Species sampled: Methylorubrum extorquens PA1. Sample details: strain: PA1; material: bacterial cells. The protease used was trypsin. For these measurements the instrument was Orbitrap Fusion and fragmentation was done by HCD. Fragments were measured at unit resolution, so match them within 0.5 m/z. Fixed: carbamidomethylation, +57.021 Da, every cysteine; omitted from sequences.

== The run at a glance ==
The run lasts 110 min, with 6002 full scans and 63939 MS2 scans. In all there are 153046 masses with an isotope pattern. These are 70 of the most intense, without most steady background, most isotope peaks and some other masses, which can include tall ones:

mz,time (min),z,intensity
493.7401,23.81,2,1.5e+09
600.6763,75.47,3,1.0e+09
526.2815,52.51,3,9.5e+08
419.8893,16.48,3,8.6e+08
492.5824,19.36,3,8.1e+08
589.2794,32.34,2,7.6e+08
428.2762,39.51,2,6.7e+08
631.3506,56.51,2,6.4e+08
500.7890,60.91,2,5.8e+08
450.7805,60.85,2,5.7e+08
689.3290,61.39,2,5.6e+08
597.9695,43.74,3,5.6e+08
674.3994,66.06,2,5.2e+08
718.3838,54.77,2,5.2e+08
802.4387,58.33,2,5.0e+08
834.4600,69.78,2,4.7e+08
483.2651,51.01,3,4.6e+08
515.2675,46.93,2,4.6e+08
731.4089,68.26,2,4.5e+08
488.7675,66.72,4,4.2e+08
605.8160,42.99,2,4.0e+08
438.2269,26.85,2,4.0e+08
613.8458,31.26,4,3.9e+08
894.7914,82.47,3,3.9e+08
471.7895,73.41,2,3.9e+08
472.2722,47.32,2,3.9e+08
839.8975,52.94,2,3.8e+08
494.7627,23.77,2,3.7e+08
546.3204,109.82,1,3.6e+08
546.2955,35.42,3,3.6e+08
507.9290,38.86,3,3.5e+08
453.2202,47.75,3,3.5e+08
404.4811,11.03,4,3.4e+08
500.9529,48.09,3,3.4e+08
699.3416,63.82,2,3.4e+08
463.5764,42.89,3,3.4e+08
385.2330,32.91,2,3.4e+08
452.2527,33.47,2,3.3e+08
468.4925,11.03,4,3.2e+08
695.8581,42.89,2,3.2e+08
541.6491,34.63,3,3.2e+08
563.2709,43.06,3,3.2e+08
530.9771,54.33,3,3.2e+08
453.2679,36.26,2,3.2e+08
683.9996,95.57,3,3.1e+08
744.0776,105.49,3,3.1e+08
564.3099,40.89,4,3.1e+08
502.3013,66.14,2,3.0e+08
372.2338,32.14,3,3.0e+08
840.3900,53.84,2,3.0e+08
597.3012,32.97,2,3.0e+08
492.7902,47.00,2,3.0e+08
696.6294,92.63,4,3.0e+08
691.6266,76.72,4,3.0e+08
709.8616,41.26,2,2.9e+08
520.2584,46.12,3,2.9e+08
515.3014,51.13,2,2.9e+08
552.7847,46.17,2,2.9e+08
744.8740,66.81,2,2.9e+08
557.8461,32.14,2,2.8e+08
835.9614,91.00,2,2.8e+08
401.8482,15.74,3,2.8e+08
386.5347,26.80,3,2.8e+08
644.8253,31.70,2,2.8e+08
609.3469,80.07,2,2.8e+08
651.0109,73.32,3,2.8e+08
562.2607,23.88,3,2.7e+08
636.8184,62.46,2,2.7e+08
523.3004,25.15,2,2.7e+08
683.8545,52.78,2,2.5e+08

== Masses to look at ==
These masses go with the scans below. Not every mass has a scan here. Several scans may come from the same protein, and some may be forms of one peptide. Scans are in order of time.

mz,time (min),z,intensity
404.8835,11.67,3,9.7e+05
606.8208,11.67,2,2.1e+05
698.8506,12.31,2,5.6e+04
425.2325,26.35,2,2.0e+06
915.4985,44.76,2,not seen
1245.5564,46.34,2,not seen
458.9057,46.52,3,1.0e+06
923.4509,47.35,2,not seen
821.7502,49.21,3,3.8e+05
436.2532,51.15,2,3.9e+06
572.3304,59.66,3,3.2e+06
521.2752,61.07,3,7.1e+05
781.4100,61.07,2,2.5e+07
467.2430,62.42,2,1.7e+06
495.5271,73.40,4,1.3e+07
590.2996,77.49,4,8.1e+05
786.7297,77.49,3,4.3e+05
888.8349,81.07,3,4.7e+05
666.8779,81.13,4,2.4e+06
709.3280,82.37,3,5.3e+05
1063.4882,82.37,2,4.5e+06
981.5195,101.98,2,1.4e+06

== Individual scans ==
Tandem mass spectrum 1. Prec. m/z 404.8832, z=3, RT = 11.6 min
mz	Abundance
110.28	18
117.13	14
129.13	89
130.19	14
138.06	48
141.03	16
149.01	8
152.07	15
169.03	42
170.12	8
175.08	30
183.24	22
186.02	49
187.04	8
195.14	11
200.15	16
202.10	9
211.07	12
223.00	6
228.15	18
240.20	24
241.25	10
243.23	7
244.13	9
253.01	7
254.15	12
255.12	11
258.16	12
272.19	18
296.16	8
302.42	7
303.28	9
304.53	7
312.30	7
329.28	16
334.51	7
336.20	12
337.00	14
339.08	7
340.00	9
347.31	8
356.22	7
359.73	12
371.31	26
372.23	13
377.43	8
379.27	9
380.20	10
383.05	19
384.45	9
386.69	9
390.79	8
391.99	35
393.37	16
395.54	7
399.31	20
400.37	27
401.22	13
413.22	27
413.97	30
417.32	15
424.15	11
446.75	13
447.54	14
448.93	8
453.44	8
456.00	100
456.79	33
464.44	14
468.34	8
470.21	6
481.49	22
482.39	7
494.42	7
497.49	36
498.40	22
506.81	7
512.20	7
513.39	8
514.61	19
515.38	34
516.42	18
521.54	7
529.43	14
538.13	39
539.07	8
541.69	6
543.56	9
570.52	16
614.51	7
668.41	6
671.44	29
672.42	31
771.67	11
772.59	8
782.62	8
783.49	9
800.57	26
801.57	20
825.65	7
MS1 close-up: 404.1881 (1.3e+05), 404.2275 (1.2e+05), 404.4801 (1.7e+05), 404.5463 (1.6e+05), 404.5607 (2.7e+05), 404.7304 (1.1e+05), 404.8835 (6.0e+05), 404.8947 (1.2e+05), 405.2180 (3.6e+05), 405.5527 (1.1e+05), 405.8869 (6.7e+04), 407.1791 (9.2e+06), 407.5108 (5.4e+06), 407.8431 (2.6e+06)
Ranking:
#1 GQVQEGVDRPK (confidence 0.99)
From: Transcription termination/antitermination protein NusG (nusG, A0A1S1P0P0, Methylorubrum extorquens)
Ion assignments: y1-H2O at 129.13, b2 at 186.02, y2 at 244.13, y6^2 at 336.20, y3 at 400.37, b4 at 413.22, y9^2 at 514.61, y4 at 515.38, y5 at 614.51, y6 at 671.44, y7 at 800.57

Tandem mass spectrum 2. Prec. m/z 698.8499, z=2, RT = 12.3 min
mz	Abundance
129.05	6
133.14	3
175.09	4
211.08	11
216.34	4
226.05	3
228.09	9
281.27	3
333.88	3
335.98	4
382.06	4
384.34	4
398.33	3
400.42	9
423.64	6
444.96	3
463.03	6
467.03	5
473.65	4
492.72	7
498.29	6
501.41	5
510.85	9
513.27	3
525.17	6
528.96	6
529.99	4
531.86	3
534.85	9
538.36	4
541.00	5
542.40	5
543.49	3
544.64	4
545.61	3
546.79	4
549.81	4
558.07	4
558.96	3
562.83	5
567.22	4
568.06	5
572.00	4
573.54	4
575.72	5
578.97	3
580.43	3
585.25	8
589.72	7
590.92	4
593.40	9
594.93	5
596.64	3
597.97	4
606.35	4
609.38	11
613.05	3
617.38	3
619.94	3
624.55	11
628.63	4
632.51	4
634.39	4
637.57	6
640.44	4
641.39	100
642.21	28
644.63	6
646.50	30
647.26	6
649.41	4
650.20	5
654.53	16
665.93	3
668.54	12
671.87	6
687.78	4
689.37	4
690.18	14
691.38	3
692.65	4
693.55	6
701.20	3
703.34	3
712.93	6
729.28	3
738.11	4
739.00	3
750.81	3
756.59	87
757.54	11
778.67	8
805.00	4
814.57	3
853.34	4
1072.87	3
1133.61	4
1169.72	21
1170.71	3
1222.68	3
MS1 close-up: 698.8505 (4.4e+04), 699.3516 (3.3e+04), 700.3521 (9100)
Ranking:
#1 ARPSNDDPAVQAR (confidence 0.98)
From: Uncharacterized protein (KEC54_23360, A0AAX3WEH6, Methylorubrum extorquens)
Ion assignments: y1 at 175.09, b2-NH3 at 211.08, b2 at 228.09, a4 at 384.34, y6-NH3 or b6-NH3 at 624.55, y6 or b6 at 641.39, y12-H2O^2 at 654.53, precursor-H2O^2 at 690.18, y7 at 756.59, y7 isotope at 757.54, b11-H2O at 1133.61, y11 at 1169.72, y11 isotope at 1170.71, b12 at 1222.68

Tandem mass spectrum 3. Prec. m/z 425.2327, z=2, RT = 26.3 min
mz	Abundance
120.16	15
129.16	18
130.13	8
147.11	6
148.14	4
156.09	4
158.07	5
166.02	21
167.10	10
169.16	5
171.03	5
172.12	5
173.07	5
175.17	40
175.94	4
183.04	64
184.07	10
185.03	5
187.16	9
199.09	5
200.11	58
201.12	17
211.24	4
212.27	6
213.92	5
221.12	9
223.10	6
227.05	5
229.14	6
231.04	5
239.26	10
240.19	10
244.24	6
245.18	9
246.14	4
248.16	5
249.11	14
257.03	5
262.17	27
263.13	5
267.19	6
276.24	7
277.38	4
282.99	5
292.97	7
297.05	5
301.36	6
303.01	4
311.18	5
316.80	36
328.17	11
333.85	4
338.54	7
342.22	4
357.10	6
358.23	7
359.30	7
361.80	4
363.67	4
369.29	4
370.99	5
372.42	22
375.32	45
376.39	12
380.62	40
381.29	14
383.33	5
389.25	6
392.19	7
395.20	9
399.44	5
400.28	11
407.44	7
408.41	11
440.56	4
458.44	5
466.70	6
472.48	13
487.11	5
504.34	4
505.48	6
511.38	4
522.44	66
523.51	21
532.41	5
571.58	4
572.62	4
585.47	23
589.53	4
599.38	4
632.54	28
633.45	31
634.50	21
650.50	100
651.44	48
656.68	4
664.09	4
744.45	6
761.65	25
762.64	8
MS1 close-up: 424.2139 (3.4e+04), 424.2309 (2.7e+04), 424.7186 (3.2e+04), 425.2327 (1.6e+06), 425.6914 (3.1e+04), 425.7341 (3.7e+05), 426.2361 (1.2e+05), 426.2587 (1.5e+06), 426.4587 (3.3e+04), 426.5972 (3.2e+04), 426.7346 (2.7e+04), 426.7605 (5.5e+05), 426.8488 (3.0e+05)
Ranking:
#1 AQQFLSR (confidence 0.98)
From: Glutamate and aspartate transporter subunit ATP-binding component of ABC superfamily (gltL, A0A2N9ALT5, Methylorubrum extorquens)
Ion assignments: imm(F) at 120.16, a2 at 172.12, y1 at 175.17, b2-NH3 at 183.04, b2 at 200.11, y2-H2O at 244.24, y2-NH3 at 245.18, y2 at 262.17, b3-NH3 at 311.18, b3 at 328.17, y3-NH3 at 358.23, y3 at 375.32, y3 isotope at 376.39, y4-H2O at 504.34, y4 at 522.44, y4 isotope at 523.51, y5 at 650.50, y5 isotope at 651.44

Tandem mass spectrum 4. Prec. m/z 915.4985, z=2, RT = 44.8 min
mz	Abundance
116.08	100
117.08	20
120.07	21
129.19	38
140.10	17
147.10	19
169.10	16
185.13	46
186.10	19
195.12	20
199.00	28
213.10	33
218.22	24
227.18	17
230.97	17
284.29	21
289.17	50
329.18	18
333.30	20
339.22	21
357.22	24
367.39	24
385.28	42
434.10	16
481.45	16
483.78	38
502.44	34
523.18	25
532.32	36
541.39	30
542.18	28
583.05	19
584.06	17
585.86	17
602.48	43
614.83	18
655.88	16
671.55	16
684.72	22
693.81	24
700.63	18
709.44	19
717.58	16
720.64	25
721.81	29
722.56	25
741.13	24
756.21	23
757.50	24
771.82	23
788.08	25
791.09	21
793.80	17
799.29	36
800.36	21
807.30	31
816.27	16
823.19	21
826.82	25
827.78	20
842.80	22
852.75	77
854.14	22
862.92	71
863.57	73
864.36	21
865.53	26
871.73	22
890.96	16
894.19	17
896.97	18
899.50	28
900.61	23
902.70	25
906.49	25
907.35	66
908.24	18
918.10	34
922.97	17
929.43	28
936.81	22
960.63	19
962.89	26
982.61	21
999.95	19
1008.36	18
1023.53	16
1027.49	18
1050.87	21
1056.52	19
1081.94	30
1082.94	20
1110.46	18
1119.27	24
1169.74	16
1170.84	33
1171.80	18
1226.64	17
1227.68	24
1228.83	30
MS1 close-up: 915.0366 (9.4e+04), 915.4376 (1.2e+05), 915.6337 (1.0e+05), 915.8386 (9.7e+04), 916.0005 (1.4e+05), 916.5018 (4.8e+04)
Ranking:
#1 NAFIRPSPSSGTLGGVAAK (confidence 0.99)
From: Methylmalonyl Co-A mutase-associated GTPase MeaB (meaB, A0AAX3WFM6, Methylorubrum extorquens)
Ion assignments: imm(F) at 120.07, y1-H2O at 129.19, y1 at 147.10, b2-NH3 at 169.10, y2 at 218.22, y3 at 289.17, b3 at 333.30, y6 at 502.44, b5 at 602.48, a6 at 671.55, b17^2 at 807.30, y17^2 at 823.19, b8-H2O at 865.53, precursor-H2O^2 at 906.49, y14 at 1228.83

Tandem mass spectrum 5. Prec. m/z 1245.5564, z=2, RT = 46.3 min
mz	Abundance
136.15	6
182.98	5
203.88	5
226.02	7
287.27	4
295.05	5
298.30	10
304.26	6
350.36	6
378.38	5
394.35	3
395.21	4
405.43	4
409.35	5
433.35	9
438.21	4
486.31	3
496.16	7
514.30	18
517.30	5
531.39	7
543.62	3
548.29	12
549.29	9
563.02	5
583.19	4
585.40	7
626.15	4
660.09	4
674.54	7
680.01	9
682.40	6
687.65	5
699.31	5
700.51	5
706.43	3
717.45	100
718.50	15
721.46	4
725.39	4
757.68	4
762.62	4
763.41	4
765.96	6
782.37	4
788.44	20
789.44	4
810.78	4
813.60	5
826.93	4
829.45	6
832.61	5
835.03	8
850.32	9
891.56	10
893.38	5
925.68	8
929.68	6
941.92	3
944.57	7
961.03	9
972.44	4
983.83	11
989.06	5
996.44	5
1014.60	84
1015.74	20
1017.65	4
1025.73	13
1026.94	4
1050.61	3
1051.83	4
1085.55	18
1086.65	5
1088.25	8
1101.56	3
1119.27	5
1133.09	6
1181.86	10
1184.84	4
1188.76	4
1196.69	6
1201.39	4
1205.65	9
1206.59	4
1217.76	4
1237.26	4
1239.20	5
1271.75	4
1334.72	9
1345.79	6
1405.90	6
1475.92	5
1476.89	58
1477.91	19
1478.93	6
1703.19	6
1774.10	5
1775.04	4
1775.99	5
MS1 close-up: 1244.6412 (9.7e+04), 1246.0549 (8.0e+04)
Ranking: no reliable match

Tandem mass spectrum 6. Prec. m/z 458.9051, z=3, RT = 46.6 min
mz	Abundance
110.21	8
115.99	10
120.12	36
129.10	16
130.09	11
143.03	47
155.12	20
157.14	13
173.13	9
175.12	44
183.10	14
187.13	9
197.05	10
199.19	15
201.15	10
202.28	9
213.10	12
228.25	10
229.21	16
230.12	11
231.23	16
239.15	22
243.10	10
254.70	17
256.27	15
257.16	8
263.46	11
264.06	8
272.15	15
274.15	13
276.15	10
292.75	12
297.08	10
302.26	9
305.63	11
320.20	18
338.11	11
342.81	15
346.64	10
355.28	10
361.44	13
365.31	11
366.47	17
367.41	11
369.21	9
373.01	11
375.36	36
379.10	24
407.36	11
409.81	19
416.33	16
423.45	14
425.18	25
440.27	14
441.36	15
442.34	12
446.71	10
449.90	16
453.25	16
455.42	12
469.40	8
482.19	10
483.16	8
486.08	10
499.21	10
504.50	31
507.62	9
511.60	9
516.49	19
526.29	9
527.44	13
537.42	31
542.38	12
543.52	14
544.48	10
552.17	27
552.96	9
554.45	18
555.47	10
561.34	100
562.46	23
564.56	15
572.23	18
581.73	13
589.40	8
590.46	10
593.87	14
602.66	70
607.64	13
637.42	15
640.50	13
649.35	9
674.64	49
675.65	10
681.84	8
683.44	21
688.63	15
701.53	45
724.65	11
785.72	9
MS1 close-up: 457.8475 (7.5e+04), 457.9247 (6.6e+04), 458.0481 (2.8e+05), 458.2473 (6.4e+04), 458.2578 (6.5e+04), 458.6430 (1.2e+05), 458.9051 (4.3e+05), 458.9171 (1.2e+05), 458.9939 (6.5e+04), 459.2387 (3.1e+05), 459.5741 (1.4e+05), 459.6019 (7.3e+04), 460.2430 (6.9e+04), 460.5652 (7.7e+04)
Ranking:
#1 HTVSFEIGETVR (confidence 0.99)
From: Transcription termination/antitermination protein NusG (nusG, A0A1S1P0P0, Methylorubrum extorquens)
Ion assignments: imm(F) at 120.12, y1 at 175.12, b2 at 239.15, y2 at 274.15, b3 or y6^2 at 338.11, y3 at 375.36, b4 at 425.18, y4 at 504.50, y5 at 561.34, y5 isotope at 562.46, b5 at 572.23, y6 at 674.64, y6 isotope at 675.65, b6 at 701.53

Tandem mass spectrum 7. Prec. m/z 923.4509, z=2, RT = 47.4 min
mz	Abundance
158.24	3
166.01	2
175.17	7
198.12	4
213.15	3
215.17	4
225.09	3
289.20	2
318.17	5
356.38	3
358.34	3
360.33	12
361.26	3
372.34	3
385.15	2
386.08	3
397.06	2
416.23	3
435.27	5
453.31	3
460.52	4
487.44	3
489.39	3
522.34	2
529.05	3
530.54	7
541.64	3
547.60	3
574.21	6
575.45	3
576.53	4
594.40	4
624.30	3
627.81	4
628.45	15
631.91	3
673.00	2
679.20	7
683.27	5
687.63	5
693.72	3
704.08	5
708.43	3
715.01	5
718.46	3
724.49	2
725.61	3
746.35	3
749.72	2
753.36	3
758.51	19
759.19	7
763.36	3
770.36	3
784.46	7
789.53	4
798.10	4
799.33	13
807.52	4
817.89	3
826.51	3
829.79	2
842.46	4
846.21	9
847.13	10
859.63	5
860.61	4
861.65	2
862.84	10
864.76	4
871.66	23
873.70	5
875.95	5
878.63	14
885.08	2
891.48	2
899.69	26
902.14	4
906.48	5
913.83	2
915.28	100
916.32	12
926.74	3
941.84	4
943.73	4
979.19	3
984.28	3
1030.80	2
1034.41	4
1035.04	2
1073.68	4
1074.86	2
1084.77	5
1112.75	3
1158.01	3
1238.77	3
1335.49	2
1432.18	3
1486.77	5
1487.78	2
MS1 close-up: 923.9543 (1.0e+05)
Ranking: no reliable match

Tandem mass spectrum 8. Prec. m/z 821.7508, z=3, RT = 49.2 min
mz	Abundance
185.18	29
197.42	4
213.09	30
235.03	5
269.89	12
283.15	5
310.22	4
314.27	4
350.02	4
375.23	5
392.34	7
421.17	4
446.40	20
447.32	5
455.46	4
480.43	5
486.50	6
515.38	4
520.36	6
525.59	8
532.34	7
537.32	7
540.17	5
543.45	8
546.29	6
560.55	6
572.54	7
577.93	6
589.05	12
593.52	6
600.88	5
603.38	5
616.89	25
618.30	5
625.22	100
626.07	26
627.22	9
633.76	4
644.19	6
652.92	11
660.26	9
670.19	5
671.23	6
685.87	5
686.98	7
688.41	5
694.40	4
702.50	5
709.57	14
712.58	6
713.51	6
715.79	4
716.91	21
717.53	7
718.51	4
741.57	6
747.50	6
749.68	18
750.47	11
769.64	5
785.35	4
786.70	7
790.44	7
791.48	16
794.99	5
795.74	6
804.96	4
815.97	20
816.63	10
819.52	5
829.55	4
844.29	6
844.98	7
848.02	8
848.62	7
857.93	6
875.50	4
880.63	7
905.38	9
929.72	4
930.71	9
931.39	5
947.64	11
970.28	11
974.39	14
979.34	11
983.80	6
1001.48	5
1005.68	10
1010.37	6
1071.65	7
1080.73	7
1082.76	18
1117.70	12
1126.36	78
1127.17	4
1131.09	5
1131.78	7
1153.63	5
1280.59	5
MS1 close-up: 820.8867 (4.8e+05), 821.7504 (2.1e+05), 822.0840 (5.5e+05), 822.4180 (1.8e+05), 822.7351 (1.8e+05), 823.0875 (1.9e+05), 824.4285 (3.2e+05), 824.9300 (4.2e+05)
Ranking:
#1 VLSGCSTAVTRGEVVVVCGPSGSGK (confidence 0.99)
From: Glutamate and aspartate transporter subunit ATP-binding component of ABC superfamily (gltL, A0A2N9ALT5, Methylorubrum extorquens)
Ion assignments: a2 at 185.18, b2 at 213.09, y6 at 532.34, b13^2 at 660.26, b14^2 at 709.57, y16^2 at 794.99, precursor-H2O^3 at 815.97, b9 at 875.50, y19^2 at 930.71, y10 at 947.64, y20^2 at 974.39, y22^2 at 1082.76, y23^2 at 1126.36

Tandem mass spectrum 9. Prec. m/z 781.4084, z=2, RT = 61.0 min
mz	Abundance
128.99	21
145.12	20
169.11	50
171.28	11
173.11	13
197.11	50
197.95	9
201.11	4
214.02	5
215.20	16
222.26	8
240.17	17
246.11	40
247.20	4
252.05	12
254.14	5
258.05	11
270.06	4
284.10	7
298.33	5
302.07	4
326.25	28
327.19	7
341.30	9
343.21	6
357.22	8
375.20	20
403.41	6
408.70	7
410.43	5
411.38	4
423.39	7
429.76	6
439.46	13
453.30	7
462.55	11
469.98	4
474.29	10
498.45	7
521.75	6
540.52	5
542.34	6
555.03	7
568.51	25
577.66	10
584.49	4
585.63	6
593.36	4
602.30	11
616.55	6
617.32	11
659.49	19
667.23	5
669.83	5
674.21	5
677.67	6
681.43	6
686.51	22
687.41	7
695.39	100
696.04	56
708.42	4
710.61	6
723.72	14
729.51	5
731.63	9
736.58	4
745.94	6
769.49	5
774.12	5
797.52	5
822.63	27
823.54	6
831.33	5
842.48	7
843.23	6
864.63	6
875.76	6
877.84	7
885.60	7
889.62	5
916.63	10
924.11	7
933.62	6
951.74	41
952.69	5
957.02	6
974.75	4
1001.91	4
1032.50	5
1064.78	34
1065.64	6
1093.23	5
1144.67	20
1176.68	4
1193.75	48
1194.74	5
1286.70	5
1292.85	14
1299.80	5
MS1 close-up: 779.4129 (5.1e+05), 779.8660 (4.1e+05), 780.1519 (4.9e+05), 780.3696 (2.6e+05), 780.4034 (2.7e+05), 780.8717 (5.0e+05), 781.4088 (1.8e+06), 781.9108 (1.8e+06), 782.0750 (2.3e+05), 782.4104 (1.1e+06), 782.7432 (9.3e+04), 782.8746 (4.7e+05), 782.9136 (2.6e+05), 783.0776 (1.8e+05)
Ranking:
#1 ATPVELEYGQVEKV (confidence 0.99)
From: Transcription termination/antitermination protein NusG (nusG, A0A1S1P0P0, Methylorubrum extorquens)
Ion assignments: a2 at 145.12, b2 at 173.11, y2 at 246.11, a4 at 341.30, y3 at 375.20, y4 at 474.29, b5 at 498.45, y5-H2O at 584.49, b6-H2O at 593.36, y5 at 602.30, y6 at 659.49, y12-H2O^2 at 686.51, y12^2 at 695.39, y7 at 822.63, y7 isotope at 823.54, b8-H2O at 885.60, y8-H2O at 933.62, y8 at 951.74, y8 isotope at 952.69, y9 at 1064.78, y9 isotope at 1065.64, y10-NH3 at 1176.68, y10 at 1193.75, y10 isotope at 1194.74, y11 at 1292.85, b12-NH3 at 1299.80

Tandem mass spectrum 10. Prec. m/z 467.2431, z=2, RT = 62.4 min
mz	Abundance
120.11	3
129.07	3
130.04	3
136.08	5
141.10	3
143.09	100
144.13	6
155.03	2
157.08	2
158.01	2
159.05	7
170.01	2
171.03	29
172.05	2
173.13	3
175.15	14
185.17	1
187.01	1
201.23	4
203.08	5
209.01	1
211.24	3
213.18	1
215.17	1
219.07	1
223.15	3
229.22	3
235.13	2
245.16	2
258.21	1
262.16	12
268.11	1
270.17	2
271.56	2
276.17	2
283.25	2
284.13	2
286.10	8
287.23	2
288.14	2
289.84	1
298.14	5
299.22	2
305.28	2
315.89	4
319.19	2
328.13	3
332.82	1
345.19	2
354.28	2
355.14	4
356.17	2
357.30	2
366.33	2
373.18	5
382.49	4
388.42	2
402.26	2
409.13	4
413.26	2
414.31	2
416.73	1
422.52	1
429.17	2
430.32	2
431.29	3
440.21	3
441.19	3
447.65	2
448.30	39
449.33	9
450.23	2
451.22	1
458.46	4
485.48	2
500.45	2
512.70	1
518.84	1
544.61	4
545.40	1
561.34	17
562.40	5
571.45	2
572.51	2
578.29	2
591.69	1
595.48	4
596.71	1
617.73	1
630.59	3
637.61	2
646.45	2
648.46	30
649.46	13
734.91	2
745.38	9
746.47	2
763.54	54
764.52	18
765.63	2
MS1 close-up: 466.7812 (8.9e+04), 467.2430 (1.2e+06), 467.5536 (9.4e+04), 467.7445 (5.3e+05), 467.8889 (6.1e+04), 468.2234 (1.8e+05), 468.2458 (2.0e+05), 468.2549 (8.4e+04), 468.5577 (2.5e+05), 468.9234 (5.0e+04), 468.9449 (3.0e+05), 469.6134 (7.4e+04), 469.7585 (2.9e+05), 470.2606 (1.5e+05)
Ranking:
#1 GLDSLWSR (confidence 0.99)
From: Methylmalonyl Co-A mutase-associated GTPase MeaB (meaB, A0AAX3WFM6, Methylorubrum extorquens)
Ion assignments: a2 at 143.09, y1-H2O at 157.08, imm(W) at 159.05, b2 at 171.03, y1 at 175.15, y2-NH3 at 245.16, y2 at 262.16, b3 at 286.10, b4-H2O at 355.14, b4 at 373.18, y3 at 448.30, y3 isotope at 449.33, y4 at 561.34, y4 isotope at 562.40, y5 at 648.46, y5 isotope at 649.46, y6-H2O at 745.38, y6-H2O isotope at 746.47, y6 at 763.54, y6 isotope at 764.52

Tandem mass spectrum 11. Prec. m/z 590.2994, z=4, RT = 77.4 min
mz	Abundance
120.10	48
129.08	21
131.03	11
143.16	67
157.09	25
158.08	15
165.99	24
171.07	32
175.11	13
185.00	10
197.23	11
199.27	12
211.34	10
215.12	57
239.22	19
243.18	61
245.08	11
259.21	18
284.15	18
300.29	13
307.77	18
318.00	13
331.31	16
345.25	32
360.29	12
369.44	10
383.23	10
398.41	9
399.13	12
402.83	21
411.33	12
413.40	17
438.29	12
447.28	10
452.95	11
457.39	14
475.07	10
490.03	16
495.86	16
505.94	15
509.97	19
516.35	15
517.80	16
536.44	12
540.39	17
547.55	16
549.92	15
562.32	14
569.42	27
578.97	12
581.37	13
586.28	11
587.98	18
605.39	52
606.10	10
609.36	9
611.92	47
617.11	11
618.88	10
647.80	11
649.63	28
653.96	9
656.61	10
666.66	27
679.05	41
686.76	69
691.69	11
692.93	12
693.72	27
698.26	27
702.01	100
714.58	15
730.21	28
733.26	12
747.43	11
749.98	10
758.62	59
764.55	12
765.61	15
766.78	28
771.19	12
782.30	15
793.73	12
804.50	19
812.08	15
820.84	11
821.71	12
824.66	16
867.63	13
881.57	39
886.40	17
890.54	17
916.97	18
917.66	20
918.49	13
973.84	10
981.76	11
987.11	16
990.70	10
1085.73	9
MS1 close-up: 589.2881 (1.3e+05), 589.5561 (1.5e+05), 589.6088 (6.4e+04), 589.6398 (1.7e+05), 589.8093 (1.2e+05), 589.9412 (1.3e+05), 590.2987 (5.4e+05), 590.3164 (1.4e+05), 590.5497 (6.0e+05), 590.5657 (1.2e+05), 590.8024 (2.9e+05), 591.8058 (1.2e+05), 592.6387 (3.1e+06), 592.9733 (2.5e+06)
Ranking:
#1 GILELADMIAVNKADDGDGERR (confidence 0.99)
From: Methylmalonyl Co-A mutase-associated GTPase MeaB (meaB, A0AAX3WFM6, Methylorubrum extorquens)
Ion assignments: a2 at 143.16, b2 at 171.07, y1 at 175.11, b3 at 284.15, y2 at 331.31, y6^2 at 345.25, y17^3 or b12-H2O^2 at 611.92, y11^2 at 617.11, y12^2 at 666.66, y13^2 at 702.01, y14^2 at 758.62, y7 at 804.50, y16^2 at 881.57, y17^2 at 916.97

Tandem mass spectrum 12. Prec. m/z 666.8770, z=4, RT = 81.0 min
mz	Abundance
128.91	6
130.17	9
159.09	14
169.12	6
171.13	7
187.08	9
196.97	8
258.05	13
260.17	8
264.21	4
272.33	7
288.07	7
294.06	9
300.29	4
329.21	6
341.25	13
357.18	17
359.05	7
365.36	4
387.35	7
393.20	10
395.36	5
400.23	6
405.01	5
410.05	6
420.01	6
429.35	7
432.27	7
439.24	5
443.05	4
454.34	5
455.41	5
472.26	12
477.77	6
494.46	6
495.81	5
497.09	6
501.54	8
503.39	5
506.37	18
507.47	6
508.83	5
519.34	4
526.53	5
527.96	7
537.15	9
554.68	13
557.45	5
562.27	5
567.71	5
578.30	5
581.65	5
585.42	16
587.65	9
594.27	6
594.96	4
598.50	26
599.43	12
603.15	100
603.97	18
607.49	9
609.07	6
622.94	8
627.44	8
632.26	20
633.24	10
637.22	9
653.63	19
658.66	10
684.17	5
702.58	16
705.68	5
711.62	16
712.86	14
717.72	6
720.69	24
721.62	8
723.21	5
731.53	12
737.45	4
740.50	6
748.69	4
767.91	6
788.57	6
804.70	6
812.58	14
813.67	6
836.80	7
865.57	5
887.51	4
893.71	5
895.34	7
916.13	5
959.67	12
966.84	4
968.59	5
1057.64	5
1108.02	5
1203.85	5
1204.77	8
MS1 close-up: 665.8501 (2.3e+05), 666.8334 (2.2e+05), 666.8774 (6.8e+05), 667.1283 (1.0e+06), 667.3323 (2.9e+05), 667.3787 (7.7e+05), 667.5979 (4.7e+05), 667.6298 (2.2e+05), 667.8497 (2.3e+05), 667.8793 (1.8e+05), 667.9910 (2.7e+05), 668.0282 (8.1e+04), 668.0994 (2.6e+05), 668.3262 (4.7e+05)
Ranking:
#1 AALHILTPPSATWTPPVVTISGLHGK (confidence 0.99)
From: Methylmalonyl Co-A mutase-associated GTPase MeaB (meaB, A0AAX3WFM6, Methylorubrum extorquens)
Ion assignments: y1-NH3 at 130.17, imm(W) at 159.09, y3 at 341.25, b4 at 393.20, y4 at 454.34, b5 at 506.37, b5 isotope at 507.47, b11^2 at 537.15, y11^2 at 554.68, b12^2 at 587.65, y6 at 598.50, y6 isotope at 599.43, y12^2 at 603.15, y13^2 at 653.63, b7-H2O at 702.58, y7 at 711.62, b7 or y21^3 at 720.69, y8 at 812.58, y8 isotope at 813.67, y12 at 1204.77

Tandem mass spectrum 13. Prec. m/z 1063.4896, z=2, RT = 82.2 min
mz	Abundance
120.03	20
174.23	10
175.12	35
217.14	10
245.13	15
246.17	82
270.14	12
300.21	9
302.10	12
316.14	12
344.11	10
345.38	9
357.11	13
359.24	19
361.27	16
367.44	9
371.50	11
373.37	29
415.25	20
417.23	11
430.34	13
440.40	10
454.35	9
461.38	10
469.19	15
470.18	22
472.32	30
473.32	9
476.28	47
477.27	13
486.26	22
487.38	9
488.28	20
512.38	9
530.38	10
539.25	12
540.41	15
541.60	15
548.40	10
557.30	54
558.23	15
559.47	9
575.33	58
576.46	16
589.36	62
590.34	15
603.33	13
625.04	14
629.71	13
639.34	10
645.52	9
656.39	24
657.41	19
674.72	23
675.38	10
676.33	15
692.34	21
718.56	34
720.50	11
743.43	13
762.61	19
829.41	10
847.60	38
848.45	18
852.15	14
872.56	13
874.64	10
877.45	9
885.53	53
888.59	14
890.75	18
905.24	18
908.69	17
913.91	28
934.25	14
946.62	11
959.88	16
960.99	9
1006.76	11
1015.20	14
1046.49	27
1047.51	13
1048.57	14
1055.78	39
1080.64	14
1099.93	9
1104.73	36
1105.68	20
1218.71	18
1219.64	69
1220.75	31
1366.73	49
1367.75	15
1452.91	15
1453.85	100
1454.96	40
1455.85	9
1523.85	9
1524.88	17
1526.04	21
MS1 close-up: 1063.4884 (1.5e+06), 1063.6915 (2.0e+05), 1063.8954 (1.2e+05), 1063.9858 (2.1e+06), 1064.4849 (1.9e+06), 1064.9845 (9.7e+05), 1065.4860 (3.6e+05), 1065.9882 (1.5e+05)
Ranking:
#1 VSDGPFASFNGTVEEIDDAR (confidence 0.99)
From: Transcription termination/antitermination protein NusG (nusG, A0A1S1P0P0, Methylorubrum extorquens)
Ion assignments: imm(F) at 120.03, y1 at 175.12, y2 at 246.17, b3 at 302.10, b4 at 359.24, y3 at 361.27, y4 at 476.28, y4 isotope at 477.27, a6 at 575.33, y5 at 589.36, y5 isotope at 590.34, b6 at 603.33, b7-H2O at 656.39, y6 at 718.56, b8-H2O at 743.43, y14^2 at 762.61, y7 at 847.60, y7 isotope at 848.45, b9 at 908.69, y8 at 946.62, y10 at 1104.73, y10 isotope at 1105.68, y11 at 1218.71, y13 at 1452.91, y14 at 1523.85

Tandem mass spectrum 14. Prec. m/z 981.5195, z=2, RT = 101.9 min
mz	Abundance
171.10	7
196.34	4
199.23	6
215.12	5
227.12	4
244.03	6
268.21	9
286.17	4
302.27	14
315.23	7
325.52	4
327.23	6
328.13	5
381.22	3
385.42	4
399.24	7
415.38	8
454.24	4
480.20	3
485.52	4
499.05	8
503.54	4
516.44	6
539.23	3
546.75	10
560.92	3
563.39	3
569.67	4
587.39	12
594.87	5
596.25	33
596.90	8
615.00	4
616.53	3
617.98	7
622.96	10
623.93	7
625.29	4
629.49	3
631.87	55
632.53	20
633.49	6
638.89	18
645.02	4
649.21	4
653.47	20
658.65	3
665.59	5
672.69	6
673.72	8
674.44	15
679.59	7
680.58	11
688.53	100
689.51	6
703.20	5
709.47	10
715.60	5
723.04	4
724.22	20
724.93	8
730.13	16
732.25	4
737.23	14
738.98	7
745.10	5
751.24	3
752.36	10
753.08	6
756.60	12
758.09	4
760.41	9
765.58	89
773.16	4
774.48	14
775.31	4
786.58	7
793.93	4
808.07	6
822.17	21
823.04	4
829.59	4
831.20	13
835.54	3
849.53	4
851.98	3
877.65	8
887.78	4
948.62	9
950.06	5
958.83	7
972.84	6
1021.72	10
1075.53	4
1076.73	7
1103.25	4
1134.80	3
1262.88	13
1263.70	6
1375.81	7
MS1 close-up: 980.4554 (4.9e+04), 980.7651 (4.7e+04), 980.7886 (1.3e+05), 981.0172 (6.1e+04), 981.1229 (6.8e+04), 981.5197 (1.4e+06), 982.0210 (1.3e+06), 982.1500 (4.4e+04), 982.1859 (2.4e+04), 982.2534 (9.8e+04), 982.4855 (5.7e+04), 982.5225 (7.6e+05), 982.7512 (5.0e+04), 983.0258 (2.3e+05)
Ranking:
#1 AVAGGEHSPAAGADAIATLIGL (confidence 0.99)
From: Methylmalonyl Co-A mutase-associated GTPase MeaB (meaB, A0AAX3WFM6, Methylorubrum extorquens)
Ion assignments: y3 at 302.27, y4 at 415.38, y5 at 516.44, y6 at 587.39, b14^2 at 596.25, b15^2 at 631.87, b16^2 at 688.53, b8 at 709.47, b17^2 at 724.22, b18-H2O^2 at 765.58, b18^2 at 774.48, b19^2 at 831.20, a10 at 849.53, b10 at 877.65, b11 at 948.62, b13 at 1076.73, b15 at 1262.88, b15 isotope at 1263.70, b16 at 1375.81

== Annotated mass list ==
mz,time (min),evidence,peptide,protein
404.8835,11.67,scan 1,GQVQEGVDRPK,nusG
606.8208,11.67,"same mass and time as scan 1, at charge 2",GQVQEGVDRPK,nusG
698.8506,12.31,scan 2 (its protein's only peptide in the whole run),ARPSNDDPAVQAR,Uncharacterized protein (A0AAX3WEH6) (rests on one peptide)
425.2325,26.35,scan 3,AQQFLSR,gltL
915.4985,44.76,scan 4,NAFIRPSPSSGTLGGVAAK,meaB
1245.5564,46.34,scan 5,unlabelled,-
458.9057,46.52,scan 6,HTVSFEIGETVR,nusG
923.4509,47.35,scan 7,unlabelled,-
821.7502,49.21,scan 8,VLSGCSTAVTRGEVVVVCGPSGSGK,gltL
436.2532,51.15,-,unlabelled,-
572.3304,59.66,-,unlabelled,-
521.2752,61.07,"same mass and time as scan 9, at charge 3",ATPVELEYGQVEKV,nusG
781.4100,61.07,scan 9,ATPVELEYGQVEKV,nusG
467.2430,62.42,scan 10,GLDSLWSR,meaB
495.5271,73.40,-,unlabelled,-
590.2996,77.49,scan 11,GILELADMIAVNKADDGDGERR,meaB
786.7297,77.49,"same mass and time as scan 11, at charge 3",GILELADMIAVNKADDGDGERR,meaB
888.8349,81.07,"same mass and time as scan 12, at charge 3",AALHILTPPSATWTPPVVTISGLHGK,meaB
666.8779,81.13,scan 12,AALHILTPPSATWTPPVVTISGLHGK,meaB
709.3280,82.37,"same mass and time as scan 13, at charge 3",VSDGPFASFNGTVEEIDDAR,nusG
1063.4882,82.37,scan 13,VSDGPFASFNGTVEEIDDAR,nusG
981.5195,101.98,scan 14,AVAGGEHSPAAGADAIATLIGL,meaB

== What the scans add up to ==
- Scans 1, 6, 9 and 13: 4 peptides of Transcription termination/antitermination protein NusG (nusG, A0A1S1P0P0, Methylorubrum extorquens). These scans cover residues 109-151 and 164-177 of its 177 residues.
- Scans 3 and 8: 2 peptides of Glutamate and aspartate transporter subunit ATP-binding component of ABC superfamily (gltL, A0A2N9ALT5, Methylorubrum extorquens). These scans cover residues 32-56 and 248-254 of its 258 residues.
- Scans 4, 10, 11, 12 and 14: 5 peptides of Methylmalonyl Co-A mutase-associated GTPase MeaB (meaB, A0AAX3WFM6, Methylorubrum extorquens). These scans cover residues 117-135, 190-211, 221-254 and 308-329 of its 329 residues.